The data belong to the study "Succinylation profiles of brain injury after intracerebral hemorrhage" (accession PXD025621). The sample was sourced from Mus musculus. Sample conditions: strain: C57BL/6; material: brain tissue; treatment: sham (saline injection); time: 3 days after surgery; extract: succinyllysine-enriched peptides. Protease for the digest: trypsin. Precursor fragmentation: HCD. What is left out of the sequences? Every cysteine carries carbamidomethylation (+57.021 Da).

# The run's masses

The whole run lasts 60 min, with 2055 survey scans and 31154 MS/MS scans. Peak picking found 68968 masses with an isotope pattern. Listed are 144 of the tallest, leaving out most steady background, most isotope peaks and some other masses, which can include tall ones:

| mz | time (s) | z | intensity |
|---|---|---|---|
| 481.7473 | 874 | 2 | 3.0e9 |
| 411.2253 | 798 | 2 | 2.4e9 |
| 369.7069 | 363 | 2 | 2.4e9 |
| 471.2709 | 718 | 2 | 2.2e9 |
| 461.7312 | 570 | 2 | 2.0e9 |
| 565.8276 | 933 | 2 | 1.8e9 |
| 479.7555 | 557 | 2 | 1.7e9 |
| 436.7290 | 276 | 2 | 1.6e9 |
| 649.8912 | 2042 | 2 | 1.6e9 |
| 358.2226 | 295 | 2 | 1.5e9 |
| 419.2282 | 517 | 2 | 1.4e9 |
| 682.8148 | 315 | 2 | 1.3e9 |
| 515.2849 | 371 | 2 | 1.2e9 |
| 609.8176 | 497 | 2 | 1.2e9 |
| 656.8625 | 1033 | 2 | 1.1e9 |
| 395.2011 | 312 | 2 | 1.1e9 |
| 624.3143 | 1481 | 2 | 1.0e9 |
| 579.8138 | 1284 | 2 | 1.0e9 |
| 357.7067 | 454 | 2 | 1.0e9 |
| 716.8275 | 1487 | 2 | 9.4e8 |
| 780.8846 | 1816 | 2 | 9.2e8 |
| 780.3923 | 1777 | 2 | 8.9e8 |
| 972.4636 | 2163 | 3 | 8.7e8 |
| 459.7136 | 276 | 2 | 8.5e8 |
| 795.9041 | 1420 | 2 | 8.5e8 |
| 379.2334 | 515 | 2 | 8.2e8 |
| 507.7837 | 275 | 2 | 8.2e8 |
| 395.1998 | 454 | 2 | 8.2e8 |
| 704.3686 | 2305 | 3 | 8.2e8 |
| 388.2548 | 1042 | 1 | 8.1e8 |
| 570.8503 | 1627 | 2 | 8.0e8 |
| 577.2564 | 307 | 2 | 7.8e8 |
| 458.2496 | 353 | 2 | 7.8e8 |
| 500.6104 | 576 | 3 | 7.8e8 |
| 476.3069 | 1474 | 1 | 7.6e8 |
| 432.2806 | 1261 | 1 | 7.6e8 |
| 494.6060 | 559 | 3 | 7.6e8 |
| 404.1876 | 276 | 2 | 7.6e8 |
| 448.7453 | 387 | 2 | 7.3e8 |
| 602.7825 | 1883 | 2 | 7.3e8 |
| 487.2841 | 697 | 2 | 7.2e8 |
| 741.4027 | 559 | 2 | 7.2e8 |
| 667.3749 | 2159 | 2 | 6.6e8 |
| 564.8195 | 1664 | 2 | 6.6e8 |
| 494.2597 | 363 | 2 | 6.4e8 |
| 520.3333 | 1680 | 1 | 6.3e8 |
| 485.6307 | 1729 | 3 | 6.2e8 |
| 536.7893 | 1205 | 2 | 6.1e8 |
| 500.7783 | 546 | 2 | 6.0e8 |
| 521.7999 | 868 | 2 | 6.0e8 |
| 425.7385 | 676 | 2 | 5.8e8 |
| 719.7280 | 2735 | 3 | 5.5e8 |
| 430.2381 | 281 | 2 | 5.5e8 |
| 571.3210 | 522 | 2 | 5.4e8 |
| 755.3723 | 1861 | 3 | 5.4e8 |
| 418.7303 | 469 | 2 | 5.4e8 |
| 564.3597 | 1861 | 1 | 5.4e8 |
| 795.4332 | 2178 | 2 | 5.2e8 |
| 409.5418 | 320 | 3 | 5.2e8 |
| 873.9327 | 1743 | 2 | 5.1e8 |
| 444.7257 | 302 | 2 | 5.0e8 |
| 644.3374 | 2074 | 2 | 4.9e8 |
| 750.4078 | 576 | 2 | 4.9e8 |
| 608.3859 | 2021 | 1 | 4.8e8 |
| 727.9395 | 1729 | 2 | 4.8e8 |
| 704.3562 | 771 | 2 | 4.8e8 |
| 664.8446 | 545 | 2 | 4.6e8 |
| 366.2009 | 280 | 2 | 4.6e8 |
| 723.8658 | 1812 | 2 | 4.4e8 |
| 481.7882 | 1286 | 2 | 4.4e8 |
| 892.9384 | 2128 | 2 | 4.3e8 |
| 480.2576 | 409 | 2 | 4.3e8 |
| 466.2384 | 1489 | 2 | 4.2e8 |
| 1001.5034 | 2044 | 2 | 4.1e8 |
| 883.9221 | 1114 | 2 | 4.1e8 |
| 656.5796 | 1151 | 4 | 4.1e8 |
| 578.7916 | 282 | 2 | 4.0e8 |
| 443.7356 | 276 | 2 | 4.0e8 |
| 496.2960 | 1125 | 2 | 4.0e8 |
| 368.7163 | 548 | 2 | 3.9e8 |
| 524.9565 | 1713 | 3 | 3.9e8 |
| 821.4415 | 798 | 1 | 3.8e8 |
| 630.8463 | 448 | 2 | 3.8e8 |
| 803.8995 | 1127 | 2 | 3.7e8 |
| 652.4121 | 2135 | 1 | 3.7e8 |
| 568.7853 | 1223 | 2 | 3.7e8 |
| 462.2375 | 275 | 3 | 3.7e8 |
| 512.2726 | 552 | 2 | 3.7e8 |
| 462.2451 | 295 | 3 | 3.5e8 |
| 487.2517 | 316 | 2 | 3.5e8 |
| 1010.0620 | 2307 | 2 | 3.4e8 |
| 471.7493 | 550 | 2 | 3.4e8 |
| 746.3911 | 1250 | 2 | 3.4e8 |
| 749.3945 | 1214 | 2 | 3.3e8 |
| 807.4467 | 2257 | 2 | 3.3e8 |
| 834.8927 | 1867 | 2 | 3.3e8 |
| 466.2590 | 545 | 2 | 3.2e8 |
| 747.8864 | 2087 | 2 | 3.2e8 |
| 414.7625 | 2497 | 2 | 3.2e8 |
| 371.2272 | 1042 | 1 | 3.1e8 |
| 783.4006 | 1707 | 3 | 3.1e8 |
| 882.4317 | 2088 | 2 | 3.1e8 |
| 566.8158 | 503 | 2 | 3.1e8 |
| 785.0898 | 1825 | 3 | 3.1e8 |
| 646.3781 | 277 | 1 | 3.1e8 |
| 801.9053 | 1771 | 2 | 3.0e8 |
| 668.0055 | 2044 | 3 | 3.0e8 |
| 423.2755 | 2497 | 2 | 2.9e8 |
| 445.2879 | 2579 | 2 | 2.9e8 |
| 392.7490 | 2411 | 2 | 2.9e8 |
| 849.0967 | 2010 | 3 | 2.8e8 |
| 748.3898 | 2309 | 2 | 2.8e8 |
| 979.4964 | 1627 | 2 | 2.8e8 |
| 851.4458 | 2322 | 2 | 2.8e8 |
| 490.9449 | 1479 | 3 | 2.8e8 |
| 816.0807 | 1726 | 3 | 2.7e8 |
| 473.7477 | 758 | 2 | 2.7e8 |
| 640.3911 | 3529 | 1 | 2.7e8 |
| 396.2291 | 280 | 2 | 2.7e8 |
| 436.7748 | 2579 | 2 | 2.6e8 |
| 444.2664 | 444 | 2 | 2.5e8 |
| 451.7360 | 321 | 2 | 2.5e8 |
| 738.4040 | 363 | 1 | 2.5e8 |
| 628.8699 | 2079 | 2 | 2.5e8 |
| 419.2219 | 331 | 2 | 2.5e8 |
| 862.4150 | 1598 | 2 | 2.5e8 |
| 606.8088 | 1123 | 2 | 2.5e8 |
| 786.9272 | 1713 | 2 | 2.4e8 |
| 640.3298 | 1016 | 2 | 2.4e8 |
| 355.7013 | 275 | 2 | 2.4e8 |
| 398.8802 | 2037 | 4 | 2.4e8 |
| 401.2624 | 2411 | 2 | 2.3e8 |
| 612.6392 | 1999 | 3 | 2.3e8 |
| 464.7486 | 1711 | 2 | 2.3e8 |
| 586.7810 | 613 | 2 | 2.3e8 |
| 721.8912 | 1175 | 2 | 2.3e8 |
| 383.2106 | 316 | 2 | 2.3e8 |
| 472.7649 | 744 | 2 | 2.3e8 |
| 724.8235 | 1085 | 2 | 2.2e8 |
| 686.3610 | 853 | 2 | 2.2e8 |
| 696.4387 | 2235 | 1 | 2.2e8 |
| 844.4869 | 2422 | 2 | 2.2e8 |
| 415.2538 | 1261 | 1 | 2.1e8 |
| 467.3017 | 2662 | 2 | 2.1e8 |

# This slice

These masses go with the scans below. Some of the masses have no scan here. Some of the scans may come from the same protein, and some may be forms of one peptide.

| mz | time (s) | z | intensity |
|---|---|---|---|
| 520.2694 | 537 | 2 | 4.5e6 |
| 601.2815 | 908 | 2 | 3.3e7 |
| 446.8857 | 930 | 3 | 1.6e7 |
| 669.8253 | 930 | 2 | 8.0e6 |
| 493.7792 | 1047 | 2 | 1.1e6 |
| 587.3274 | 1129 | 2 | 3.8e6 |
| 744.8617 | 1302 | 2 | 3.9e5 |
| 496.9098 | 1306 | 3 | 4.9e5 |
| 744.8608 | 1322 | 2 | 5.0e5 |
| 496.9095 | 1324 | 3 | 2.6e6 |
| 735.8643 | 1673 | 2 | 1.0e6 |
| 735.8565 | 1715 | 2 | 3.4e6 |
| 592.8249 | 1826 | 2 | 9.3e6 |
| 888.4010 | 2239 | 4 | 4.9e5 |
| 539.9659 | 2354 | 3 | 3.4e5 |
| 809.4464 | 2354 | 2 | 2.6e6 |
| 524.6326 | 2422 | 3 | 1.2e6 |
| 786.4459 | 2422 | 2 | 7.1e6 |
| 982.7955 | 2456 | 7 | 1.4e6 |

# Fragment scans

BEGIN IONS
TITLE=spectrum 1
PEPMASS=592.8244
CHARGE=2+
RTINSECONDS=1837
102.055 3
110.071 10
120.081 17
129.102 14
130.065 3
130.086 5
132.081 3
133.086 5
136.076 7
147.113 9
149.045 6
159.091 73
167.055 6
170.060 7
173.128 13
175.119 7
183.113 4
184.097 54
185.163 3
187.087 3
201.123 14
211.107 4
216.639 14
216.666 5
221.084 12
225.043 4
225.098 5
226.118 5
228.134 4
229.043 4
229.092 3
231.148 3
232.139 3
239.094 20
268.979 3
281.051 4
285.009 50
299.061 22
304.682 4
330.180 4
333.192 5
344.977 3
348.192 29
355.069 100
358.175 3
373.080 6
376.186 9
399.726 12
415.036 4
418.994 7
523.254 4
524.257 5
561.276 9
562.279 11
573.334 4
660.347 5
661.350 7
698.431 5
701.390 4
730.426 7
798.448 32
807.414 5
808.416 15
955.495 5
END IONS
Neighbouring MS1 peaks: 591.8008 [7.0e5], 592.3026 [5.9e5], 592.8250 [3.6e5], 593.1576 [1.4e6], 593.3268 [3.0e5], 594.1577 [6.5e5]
Match: SLWPQIK[+100.0160]GR (high, 99%)
Interpreted peaks: 175.12 = y1, 232.14 = y2, 573.33 = y4, 701.39 = y5, 798.45 = y6, 399.73 = y6^2, 201.12 = b2, 183.11 = b2-H2O, 173.13 = a2, 159.09 = imm(W)

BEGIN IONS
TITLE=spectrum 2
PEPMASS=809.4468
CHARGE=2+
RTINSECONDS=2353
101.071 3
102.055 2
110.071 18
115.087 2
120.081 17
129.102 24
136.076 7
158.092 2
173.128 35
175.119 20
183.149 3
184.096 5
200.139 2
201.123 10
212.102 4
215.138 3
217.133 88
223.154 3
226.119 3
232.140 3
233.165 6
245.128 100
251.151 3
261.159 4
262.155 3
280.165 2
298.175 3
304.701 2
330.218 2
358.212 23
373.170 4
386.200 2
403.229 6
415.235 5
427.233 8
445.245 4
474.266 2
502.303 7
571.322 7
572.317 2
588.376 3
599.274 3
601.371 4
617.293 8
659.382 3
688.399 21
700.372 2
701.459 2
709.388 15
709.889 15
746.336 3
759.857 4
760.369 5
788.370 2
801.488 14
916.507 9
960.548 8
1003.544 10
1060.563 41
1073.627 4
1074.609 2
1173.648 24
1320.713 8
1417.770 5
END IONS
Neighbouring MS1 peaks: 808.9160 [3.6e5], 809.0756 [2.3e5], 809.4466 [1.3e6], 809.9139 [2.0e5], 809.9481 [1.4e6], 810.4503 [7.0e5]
Match: SIPFLGSDISVVK[+100.0160]R (fairly high, 90%)
Interpreted peaks: 175.12 = y1, 403.23 = y2, 502.30 = y3, 601.37 = y4, 688.40 = y5, 801.49 = y6, 916.51 = y7, 1003.54 = y8, 1060.56 = y9, 1173.65 = y10, 1320.71 = y11, 1417.77 = y12, 709.39 = y12^2, 201.12 = b2, 298.18 = b3, 445.25 = b4, 158.09 = y1-NH3, 386.20 = y2-NH3, 280.17 = b3-H2O, 427.23 = b4-H2O, 173.13 = a2, 217.13 = internal-PF-CO, 233.17 = internal-FL-CO, 245.13 = internal-PF, 261.16 = internal-FL, 358.21 = internal-IPF, 373.17 = internal-LGSD, 415.24 = internal-PFLG, 617.29 = internal-PFLGSD, 120.08 = imm(F), 709.89 = y12^2 iso1

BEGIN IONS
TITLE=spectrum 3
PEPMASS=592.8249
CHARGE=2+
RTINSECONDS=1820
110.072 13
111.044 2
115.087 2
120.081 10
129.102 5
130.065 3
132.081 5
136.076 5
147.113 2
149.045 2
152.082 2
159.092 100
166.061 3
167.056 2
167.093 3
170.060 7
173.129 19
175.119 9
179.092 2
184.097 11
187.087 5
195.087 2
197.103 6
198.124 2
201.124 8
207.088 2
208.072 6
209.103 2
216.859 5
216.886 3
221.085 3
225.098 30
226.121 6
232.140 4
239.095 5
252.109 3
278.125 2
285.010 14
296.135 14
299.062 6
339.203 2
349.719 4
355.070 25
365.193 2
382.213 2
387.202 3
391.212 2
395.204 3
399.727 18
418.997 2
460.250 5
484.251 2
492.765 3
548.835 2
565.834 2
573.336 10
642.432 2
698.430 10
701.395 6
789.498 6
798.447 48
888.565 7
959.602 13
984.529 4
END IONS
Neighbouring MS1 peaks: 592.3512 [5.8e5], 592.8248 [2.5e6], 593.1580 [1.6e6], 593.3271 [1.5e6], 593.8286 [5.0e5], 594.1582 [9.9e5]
Same precursor as scan 1 and at about the same time. Recurring here: scan 1's b2, y1, y2, y4, y5, y6 and y6^2.
Match: SLWPQIK[+100.0160]GR (high, 99%)
Interpreted peaks: 175.12 = y1, 232.14 = y2, 460.25 = y3, 573.34 = y4, 701.40 = y5, 798.45 = y6, 399.73 = y6^2, 984.53 = y7, 492.77 = y7^2, 201.12 = b2, 387.20 = b3, 484.25 = b4, 391.21 = y6-NH3^2, 173.13 = a2, 339.20 = internal-PQI, 159.09 = imm(W)

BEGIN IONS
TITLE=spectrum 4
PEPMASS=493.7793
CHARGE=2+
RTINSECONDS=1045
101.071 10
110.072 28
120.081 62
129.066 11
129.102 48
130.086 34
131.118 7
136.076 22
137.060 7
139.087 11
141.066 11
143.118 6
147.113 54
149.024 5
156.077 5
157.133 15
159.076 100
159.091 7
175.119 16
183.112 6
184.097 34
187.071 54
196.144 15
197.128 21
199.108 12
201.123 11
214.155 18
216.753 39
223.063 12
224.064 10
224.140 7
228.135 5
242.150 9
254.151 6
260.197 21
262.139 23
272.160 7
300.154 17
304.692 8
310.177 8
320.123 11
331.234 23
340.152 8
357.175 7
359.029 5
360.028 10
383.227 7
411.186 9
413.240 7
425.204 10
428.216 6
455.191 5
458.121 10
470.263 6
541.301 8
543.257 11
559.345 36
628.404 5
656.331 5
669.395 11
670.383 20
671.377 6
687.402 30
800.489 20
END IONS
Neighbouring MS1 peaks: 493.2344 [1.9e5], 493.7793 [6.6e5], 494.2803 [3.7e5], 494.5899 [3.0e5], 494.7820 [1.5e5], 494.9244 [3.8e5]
Match: DALQK[+100.0160]ALK (high, 99%)
Interpreted peaks: 147.11 = y1, 260.20 = y2, 331.23 = y3, 559.35 = y4, 687.40 = y5, 800.49 = y6, 187.07 = b2, 300.15 = b3, 428.22 = b4, 656.33 = b5, 129.10 = y1-H2O, 130.09 = y1-NH3, 670.38 = y5-NH3, 411.19 = b4-NH3, 159.08 = a2, 272.16 = a3, 214.16 = internal-LQ-CO, 242.15 = internal-LQ, 357.18 = internal-QK[+100.0160], 413.24 = internal-K[+100.0160]AL, 470.26 = internal-LQK[+100.0160], 541.30 = internal-ALQK[+100.0160], 101.07 = imm(Q)

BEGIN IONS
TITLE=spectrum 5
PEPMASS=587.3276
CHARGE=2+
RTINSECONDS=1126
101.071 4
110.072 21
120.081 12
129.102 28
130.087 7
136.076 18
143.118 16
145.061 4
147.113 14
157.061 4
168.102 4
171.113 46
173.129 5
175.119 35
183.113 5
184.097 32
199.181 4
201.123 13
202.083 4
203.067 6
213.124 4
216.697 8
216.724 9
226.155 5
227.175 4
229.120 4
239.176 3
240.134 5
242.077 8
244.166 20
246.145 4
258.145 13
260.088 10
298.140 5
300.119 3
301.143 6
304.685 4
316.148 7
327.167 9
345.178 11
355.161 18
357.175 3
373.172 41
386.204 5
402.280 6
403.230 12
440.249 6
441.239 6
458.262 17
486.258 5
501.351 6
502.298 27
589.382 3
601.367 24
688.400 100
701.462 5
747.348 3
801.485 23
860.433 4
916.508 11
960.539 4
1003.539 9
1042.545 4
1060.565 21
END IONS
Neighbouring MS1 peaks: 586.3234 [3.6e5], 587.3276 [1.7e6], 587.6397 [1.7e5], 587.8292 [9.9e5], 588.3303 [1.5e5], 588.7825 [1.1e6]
Against scan 2, the neutral mass is about 444.24 Da lighter. Shared peaks include scan 2's y2, y3, y4, y5, y6, y7, y8 and y9.
Match: LGSDISVVK[+100.0160]R (fairly high, 90%)
Interpreted peaks: 175.12 = y1, 403.23 = y2, 502.30 = y3, 601.37 = y4, 688.40 = y5, 801.49 = y6, 916.51 = y7, 1003.54 = y8, 1060.57 = y9, 171.11 = b2, 258.15 = b3, 373.17 = b4, 486.26 = b5, 386.20 = y2-NH3, 1042.55 = y9-H2O, 240.13 = b3-H2O, 355.16 = b4-H2O, 143.12 = a2, 345.18 = a4, 458.26 = a5, 145.06 = internal-GS, 173.13 = internal-IS-CO, 183.11 = internal-IS-H2O, 201.12 = internal-IS, 203.07 = internal-SD, 229.12 = internal-DI, 242.08 = internal-GSD-H2O, 260.09 = internal-GSD, 298.14 = internal-SDI-H2O, 316.15 = internal-SDI

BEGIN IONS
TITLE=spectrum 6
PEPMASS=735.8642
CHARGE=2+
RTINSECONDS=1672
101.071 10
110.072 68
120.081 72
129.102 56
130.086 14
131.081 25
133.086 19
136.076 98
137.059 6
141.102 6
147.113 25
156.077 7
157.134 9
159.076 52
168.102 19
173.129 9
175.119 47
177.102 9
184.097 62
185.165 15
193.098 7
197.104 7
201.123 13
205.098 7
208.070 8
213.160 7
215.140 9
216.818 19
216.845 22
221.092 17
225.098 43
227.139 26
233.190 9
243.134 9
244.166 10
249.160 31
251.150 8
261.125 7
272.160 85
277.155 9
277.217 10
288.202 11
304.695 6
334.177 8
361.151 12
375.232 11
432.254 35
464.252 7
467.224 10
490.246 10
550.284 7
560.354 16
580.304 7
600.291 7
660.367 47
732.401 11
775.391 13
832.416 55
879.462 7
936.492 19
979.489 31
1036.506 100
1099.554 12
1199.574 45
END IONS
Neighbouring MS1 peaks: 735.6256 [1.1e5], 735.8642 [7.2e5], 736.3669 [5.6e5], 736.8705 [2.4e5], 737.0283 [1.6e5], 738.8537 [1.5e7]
Match: SAIYGFGDK[+100.0160]GSLR (high, 99%)
Interpreted peaks: 175.12 = y1, 288.20 = y2, 375.23 = y3, 432.25 = y4, 660.37 = y5, 775.39 = y6, 832.42 = y7, 979.49 = y8, 490.25 = y8^2, 1036.51 = y9, 1199.57 = y10, 600.29 = y10^2, 159.08 = b2, 272.16 = b3, 131.08 = a2, 244.17 = a3, 173.13 = internal-SL-CO, 177.10 = internal-GF-CO, 193.10 = internal-YG-CO, 201.12 = internal-SL, 205.10 = internal-GF, 221.09 = internal-YG, 249.16 = internal-IY-CO, 277.16 = internal-IY, 334.18 = internal-IYG, 120.08 = imm(F), 136.08 = imm(Y)

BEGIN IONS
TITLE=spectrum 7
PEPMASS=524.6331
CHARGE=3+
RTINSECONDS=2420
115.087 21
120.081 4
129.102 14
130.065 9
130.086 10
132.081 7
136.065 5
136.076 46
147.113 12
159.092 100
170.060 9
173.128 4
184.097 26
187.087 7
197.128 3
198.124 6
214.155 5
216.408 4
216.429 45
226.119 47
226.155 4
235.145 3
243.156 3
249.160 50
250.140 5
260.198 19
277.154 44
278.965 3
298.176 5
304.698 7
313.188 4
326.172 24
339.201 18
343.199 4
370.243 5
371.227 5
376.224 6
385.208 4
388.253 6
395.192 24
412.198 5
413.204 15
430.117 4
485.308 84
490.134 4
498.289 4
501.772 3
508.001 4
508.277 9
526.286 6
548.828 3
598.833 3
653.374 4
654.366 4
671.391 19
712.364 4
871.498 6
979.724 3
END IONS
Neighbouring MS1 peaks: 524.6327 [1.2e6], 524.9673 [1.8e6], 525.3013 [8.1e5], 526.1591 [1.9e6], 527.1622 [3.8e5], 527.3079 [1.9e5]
Match: LYVPK[+100.0160]SLWPQIK (high, 99%)
Interpreted peaks: 147.11 = y1, 260.20 = y2, 388.25 = y3, 485.31 = y4, 243.16 = y4^2, 671.39 = y5, 871.50 = y7, 598.83 = y9^2, 277.15 = b2, 376.22 = b3, 129.10 = y1-H2O, 130.09 = y1-NH3, 370.24 = y3-H2O, 371.23 = y3-NH3, 654.37 = y5-NH3, 249.16 = a2, 197.13 = internal-VP, 198.12 = internal-PQ-CO, 226.12 = internal-PQ, 298.18 = internal-PK[+100.0160]-CO, 326.17 = internal-PK[+100.0160], 339.20 = internal-PQI, 395.19 = internal-PK[+100.0160]S-H2O, 412.20 = internal-WPQ, 413.20 = internal-PK[+100.0160]S, 526.29 = internal-PK[+100.0160]SL, 712.36 = internal-PK[+100.0160]SLW, 136.08 = imm(Y), 159.09 = imm(W)

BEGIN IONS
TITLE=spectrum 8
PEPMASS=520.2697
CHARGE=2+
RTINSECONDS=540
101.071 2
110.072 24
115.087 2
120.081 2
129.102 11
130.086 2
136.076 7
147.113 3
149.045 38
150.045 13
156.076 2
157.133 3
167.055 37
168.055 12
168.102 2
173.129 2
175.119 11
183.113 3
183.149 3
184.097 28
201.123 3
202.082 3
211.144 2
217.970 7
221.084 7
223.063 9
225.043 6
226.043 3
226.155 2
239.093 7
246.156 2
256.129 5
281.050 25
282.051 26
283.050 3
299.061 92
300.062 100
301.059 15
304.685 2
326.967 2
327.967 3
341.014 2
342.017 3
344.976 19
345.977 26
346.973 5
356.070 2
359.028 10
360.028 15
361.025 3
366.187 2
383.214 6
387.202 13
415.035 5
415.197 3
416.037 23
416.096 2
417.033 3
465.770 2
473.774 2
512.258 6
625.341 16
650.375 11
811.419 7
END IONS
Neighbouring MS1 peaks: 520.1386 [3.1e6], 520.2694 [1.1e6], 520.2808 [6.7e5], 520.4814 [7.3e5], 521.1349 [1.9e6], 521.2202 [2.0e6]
Match: K[+100.0160]WLEHAR (fairly high, 90%)
Interpreted peaks: 175.12 = y1, 246.16 = y2, 383.21 = y3, 512.26 = y4, 625.34 = y5, 811.42 = y6, 415.20 = b2, 366.19 = y3-NH3, 201.12 = a1, 387.20 = a2, 110.07 = imm(H)

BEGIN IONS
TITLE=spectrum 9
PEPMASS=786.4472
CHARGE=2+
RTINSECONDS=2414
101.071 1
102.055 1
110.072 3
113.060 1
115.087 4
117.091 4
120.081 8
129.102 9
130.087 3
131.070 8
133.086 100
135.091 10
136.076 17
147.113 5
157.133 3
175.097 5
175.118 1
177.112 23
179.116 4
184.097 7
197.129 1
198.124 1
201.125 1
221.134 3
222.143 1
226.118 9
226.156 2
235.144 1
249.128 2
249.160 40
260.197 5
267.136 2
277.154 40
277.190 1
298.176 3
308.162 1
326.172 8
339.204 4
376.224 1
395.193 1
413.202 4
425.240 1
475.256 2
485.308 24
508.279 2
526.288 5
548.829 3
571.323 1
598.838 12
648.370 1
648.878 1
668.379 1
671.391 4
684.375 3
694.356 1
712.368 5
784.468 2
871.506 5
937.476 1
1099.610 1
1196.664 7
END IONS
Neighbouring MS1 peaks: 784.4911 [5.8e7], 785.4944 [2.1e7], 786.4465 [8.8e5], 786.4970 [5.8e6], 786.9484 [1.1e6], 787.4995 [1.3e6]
Same neutral mass as scan 7, at another charge and at about the same time. Shared peaks include that scan's b2, b3, y1, y2, y4, y5, y7 and y9^2.
Match: LYVPK[+100.0160]SLWPQIK (high, 99%)
Interpreted peaks: 147.11 = y1, 260.20 = y2, 485.31 = y4, 671.39 = y5, 784.47 = y6, 871.51 = y7, 1099.61 = y8, 1196.66 = y9, 598.84 = y9^2, 648.37 = y10^2, 277.15 = b2, 376.22 = b3, 129.10 = y1-H2O, 130.09 = y1-NH3, 249.16 = a2, 339.20 = internal-PQI, 395.19 = internal-PK[+100.0160]S-H2O, 413.20 = internal-PK[+100.0160]S, 425.24 = internal-VPK[+100.0160], 526.29 = internal-PK[+100.0160]SL, 712.37 = internal-PK[+100.0160]SLW, 101.07 = imm(Q), 136.08 = imm(Y), 648.88 = y10^2 iso1

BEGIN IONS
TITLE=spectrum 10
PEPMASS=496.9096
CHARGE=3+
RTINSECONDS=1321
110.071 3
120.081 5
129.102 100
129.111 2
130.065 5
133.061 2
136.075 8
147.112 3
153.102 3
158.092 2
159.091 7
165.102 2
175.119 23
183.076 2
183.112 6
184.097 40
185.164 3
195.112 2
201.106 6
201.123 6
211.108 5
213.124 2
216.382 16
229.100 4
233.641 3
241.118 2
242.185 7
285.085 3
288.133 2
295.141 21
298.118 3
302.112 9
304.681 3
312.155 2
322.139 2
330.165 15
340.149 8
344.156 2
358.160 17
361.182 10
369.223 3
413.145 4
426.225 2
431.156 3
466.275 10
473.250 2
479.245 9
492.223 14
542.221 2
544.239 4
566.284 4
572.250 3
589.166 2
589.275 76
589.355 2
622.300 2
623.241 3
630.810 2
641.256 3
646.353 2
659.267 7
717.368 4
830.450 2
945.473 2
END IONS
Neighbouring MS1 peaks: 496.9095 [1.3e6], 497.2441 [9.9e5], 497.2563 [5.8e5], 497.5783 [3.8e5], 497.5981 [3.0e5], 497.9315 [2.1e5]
Match: K[+100.0160]EWDLKPMADR (high, 99%)
Interpreted peaks: 175.12 = y1, 361.18 = y3, 492.22 = y4, 589.28 = y5, 295.14 = y5^2, 717.37 = y6, 830.45 = y7, 945.47 = y8, 566.28 = y9^2, 630.81 = y10^2, 358.16 = b2, 544.24 = b3, 659.27 = b4, 158.09 = y1-NH3, 344.16 = y3-NH3, 572.25 = y5-NH3, 340.15 = b2-H2O, 641.26 = b4-H2O, 201.12 = a1, 330.17 = a2, 201.11 = internal-PM-CO, 229.10 = internal-PM, 242.19 = internal-LK, 302.11 = internal-WD, 413.15 = internal-EWD-H2O, 431.16 = internal-EWD, 159.09 = imm(W)

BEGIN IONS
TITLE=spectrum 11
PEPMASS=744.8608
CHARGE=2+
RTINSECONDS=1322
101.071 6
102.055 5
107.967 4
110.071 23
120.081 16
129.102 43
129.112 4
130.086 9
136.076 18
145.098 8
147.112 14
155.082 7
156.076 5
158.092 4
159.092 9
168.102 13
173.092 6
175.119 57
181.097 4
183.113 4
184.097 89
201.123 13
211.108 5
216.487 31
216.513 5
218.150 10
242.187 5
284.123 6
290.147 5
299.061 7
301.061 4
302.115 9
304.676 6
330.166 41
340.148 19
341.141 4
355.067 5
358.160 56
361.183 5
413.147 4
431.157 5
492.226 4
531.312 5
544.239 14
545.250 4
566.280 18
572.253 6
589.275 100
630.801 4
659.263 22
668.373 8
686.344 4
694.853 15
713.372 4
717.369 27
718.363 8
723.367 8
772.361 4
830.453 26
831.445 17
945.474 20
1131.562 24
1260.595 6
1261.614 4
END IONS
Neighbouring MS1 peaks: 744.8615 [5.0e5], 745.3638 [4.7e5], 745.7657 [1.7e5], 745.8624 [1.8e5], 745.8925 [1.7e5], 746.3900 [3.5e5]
The same neutral mass as scan 10, in a different charge state and at about the same time. Recurring here: that scan's y3, y4, y5, y6, y7, y8, y9^2 and y10^2.
Match: K[+100.0160]EWDLKPMADR (high, 99%)
Interpreted peaks: 175.12 = y1, 290.15 = y2, 361.18 = y3, 492.23 = y4, 589.28 = y5, 717.37 = y6, 830.45 = y7, 945.47 = y8, 1131.56 = y9, 566.28 = y9^2, 1260.60 = y10, 630.80 = y10^2, 358.16 = b2, 544.24 = b3, 659.26 = b4, 772.36 = b5, 158.09 = y1-NH3, 572.25 = y5-NH3, 340.15 = b2-H2O, 341.14 = b2-NH3, 201.12 = a1, 330.17 = a2, 242.19 = internal-LK, 302.12 = internal-WD, 413.15 = internal-EWD-H2O, 431.16 = internal-EWD, 102.06 = imm(E), 129.11 = imm(R), 159.09 = imm(W)

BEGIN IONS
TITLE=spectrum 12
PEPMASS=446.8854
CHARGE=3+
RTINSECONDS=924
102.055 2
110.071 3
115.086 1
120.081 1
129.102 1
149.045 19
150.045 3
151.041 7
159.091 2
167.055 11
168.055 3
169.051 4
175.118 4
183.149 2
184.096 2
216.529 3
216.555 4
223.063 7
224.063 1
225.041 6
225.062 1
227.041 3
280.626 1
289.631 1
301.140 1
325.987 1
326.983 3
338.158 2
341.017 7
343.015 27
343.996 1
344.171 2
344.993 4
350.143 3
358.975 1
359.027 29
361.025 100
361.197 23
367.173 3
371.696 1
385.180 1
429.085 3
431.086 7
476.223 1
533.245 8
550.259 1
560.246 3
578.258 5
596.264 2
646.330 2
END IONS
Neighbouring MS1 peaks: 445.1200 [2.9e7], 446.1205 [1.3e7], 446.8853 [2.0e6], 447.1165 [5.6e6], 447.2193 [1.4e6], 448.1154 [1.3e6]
Match: ETHK[+100.0160]PLGDWR (high, 99%)
Interpreted peaks: 175.12 = y1, 361.20 = y2, 476.22 = y3, 533.25 = y4, 646.33 = y5, 596.26 = b4, 344.17 = y2-NH3, 350.14 = b3-H2O, 578.26 = b4-H2O, 289.63 = b4-H2O^2, 338.16 = b5-H2O^2, 102.06 = a1, 110.07 = imm(H), 159.09 = imm(W)

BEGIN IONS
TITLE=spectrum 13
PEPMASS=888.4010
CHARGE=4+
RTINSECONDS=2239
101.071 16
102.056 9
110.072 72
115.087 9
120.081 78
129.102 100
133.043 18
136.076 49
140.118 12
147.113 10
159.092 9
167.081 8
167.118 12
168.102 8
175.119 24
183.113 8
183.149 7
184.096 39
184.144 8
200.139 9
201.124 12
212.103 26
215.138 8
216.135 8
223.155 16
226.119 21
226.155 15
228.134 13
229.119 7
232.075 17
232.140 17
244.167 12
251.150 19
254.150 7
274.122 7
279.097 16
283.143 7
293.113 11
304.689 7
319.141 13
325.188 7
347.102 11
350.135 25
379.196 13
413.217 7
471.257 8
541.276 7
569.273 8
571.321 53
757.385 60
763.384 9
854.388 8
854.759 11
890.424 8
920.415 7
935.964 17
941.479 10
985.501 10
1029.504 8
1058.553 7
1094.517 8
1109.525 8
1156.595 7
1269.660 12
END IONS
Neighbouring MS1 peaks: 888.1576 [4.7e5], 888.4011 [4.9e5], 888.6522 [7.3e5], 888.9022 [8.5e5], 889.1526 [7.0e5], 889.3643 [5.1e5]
Match: no peptide assigned

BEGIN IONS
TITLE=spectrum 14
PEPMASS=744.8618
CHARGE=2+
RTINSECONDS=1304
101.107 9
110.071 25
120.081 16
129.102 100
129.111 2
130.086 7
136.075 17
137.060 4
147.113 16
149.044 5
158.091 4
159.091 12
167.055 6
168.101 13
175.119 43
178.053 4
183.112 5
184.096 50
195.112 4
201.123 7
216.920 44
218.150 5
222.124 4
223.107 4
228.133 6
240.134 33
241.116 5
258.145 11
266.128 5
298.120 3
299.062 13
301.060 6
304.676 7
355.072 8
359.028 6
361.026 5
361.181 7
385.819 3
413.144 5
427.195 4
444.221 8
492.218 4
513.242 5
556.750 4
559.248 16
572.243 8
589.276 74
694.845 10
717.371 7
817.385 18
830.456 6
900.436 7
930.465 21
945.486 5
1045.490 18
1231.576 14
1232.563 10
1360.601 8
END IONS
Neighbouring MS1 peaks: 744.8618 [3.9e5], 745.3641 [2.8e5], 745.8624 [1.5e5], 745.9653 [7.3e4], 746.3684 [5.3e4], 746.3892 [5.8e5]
Same precursor as scan 11 and at about the same time. A modification may sit on another residue here, which would move the fragments between the two sites. Recurring here: scan 11's y1, y3, y4 and y5.
Match: KEWDLK[+100.0160]PMADR (high, 99%)
Interpreted peaks: 175.12 = y1, 361.18 = y3, 492.22 = y4, 589.28 = y5, 817.39 = y6, 930.47 = y7, 1045.49 = y8, 1231.58 = y9, 1360.60 = y10, 258.15 = b2, 444.22 = b3, 559.25 = b4, 900.44 = b6, 158.09 = y1-NH3, 572.24 = y5-NH3, 240.13 = b2-H2O, 241.12 = b2-NH3, 427.20 = b3-NH3, 101.11 = a1, 129.11 = imm(R), 159.09 = imm(W)

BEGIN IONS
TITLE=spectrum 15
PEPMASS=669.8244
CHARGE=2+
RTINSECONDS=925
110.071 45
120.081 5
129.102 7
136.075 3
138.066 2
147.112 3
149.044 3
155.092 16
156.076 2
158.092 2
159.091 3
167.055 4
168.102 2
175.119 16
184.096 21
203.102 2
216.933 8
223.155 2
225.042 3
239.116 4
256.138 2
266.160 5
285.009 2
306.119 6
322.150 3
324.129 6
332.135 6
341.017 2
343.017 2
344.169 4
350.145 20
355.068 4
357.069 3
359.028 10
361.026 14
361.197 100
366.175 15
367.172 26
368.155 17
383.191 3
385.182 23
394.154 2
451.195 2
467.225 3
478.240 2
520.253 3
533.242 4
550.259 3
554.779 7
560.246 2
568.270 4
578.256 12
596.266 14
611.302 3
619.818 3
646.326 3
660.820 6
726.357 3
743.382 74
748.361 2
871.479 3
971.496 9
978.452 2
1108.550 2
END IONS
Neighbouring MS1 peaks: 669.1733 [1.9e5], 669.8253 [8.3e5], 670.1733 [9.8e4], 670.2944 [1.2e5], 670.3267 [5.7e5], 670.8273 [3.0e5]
The same neutral mass as scan 12, in a different charge state and at about the same time. Shared peaks include that scan's b4, y1, y2, y4 and y5.
Match: ETHK[+100.0160]PLGDWR (high, 99%)
Interpreted peaks: 175.12 = y1, 361.20 = y2, 533.24 = y4, 646.33 = y5, 743.38 = y6, 971.50 = y7, 1108.55 = y8, 554.78 = y8^2, 368.16 = b3, 596.27 = b4, 978.45 = b8, 158.09 = y1-NH3, 344.17 = y2-NH3, 726.36 = y6-NH3, 350.15 = b3-H2O, 578.26 = b4-H2O, 203.10 = a2, 568.27 = a4, 660.82 = precursor-H2O^2, 239.12 = internal-TH, 366.18 = internal-HK[+100.0160], 383.19 = internal-PLGD, 467.23 = internal-THK[+100.0160], 110.07 = imm(H), 159.09 = imm(W)

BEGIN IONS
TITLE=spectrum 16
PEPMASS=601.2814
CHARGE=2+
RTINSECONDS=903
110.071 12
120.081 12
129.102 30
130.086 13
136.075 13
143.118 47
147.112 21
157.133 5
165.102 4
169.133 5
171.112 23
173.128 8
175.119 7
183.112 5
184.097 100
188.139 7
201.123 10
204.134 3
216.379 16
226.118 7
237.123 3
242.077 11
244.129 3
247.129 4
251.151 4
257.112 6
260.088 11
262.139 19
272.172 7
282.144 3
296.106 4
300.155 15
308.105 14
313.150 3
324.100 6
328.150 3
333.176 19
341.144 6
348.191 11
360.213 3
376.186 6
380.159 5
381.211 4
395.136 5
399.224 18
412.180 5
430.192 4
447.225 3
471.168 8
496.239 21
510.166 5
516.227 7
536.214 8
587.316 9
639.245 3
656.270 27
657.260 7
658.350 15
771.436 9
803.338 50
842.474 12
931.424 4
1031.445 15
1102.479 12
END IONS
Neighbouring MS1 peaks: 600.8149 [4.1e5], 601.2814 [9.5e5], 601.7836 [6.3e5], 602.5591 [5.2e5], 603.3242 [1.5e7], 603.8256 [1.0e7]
Match: VAK[+100.0160]FCYADK (high, 99%)
Interpreted peaks: 147.11 = y1, 262.14 = y2, 333.18 = y3, 496.24 = y4, 656.27 = y5, 803.34 = y6, 1031.45 = y7, 516.23 = y7^2, 1102.48 = y8, 171.11 = b2, 399.22 = b3, 129.10 = y1-H2O, 130.09 = y1-NH3, 244.13 = y2-H2O, 639.25 = y5-NH3, 381.21 = b3-H2O, 143.12 = a2, 296.11 = internal-CY-CO, 300.16 = internal-AK[+100.0160], 308.11 = internal-FC, 324.10 = internal-CY, 348.19 = internal-K[+100.0160]F-CO, 376.19 = internal-K[+100.0160]F, 395.14 = internal-CYA, 447.23 = internal-AK[+100.0160]F, 471.17 = internal-FCY, 510.17 = internal-CYAD, 536.21 = internal-K[+100.0160]FC, 120.08 = imm(F), 136.08 = imm(Y)

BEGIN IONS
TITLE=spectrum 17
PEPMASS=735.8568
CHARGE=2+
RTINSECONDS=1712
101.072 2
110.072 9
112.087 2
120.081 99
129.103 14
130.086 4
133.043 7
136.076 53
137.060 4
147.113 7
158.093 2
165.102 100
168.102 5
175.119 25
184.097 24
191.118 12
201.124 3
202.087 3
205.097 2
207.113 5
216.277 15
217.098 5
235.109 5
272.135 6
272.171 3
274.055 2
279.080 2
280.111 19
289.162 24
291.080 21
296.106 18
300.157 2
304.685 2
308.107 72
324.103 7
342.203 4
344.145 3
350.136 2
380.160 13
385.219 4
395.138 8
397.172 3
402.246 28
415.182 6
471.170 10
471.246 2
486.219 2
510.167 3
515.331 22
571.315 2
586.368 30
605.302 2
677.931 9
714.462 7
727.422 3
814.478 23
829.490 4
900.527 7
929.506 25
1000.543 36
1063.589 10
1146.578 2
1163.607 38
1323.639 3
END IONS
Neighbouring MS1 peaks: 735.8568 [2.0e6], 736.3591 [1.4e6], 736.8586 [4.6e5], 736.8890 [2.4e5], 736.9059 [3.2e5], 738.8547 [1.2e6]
Match: FCYADK[+100.0160]ALLNR (high, 99%)
Interpreted peaks: 175.12 = y1, 289.16 = y2, 402.25 = y3, 515.33 = y4, 586.37 = y5, 814.48 = y6, 929.51 = y7, 1000.54 = y8, 1163.61 = y9, 1323.64 = y10, 308.11 = b2, 471.17 = b3, 158.09 = y1-NH3, 272.14 = y2-NH3, 385.22 = y3-NH3, 1146.58 = y9-NH3, 280.11 = a2, 207.11 = internal-YA-CO, 235.11 = internal-YA, 296.11 = internal-CY-CO, 300.16 = internal-K[+100.0160]A, 324.10 = internal-CY, 344.15 = internal-DK[+100.0160], 350.14 = internal-YAD, 395.14 = internal-CYA, 415.18 = internal-ADK[+100.0160], 486.22 = internal-ADK[+100.0160]A, 510.17 = internal-CYAD, 112.09 = imm(R-NH3), 120.08 = imm(F), 133.04 = imm(C(cam)), 136.08 = imm(Y)

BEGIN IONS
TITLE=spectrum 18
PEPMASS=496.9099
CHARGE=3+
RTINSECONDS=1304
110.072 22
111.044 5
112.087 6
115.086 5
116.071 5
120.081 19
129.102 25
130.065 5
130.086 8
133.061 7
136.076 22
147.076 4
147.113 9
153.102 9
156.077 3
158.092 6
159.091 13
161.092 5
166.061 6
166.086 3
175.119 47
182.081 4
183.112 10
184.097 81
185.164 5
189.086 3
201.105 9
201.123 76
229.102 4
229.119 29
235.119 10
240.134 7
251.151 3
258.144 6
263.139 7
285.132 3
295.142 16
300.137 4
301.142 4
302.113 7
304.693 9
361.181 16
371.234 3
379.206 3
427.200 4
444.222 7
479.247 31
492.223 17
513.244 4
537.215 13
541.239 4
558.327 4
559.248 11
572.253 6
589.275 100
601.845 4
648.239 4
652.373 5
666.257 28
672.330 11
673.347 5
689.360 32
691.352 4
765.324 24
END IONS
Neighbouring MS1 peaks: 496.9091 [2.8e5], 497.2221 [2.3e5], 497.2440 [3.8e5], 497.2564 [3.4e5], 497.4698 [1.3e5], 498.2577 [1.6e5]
The same neutral mass as scan 11, in a different charge state and at about the same time. A modification may sit on another residue here, which would move the fragments between the two sites. Recurring here: scan 11's y1, y3, y4 and y5.
Match: KEWDLK[+100.0160]PMADR (high, 99%)
Interpreted peaks: 175.12 = y1, 361.18 = y3, 492.22 = y4, 589.28 = y5, 295.14 = y5^2, 258.14 = b2, 444.22 = b3, 559.25 = b4, 672.33 = b5, 158.09 = y1-NH3, 572.25 = y5-NH3, 240.13 = b2-H2O, 427.20 = b3-NH3, 541.24 = b4-H2O, 300.14 = internal-PMA, 112.09 = imm(R-NH3), 159.09 = imm(W)

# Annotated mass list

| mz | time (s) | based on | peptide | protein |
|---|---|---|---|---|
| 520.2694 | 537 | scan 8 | K[+100.0160]WLEHAR | Aldh4a1 |
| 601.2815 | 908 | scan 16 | VAK[+100.0160]FCYADK | Aldh4a1 |
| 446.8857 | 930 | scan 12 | ETHK[+100.0160]PLGDWR | Aldh4a1 |
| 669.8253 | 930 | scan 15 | ETHK[+100.0160]PLGDWR | Aldh4a1 |
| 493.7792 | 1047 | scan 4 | DALQK[+100.0160]ALK | Aldh4a1 |
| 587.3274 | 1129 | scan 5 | LGSDISVVK[+100.0160]R | Sccpdh |
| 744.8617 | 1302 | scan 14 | KEWDLK[+100.0160]PMADR | Aldh4a1 |
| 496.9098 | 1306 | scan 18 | KEWDLK[+100.0160]PMADR | Aldh4a1 |
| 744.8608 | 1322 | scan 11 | K[+100.0160]EWDLKPMADR | Aldh4a1 |
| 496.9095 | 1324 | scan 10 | K[+100.0160]EWDLKPMADR | Aldh4a1 |
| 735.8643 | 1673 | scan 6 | SAIYGFGDK[+100.0160]GSLR | Sccpdh |
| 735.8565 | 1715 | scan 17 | FCYADK[+100.0160]ALLNR | Aldh4a1 |
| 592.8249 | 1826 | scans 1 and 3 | SLWPQIK[+100.0160]GR | Aldh4a1 |
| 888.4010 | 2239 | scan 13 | unlabelled | - |
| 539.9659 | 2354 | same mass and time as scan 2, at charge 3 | SIPFLGSDISVVK[+100.0160]R | Sccpdh |
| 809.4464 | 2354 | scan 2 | SIPFLGSDISVVK[+100.0160]R | Sccpdh |
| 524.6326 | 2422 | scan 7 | LYVPK[+100.0160]SLWPQIK | Aldh4a1 |
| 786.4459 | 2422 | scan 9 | LYVPK[+100.0160]SLWPQIK | Aldh4a1 |
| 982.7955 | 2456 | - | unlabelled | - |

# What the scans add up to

- Scans 1, 3, 4, 7, 8, 9, 10, 11, 12, 14, 15, 16, 17 and 18: 8 peptides of Delta-1-pyrroline-5-carboxylate dehydrogenase, mitochondrial (Aldh4a1, Q8CHT0). These scans cover residues 47-54, 90-103, 113-123, 353-366, 401-407 and 548-557 of its 562 residues.
- Scans 2, 5 and 6: 3 peptides of Saccharopine dehydrogenase-like oxidoreductase (Sccpdh, Q8R127). These scans cover residues 199-211 and 245-258 of its 429 residues.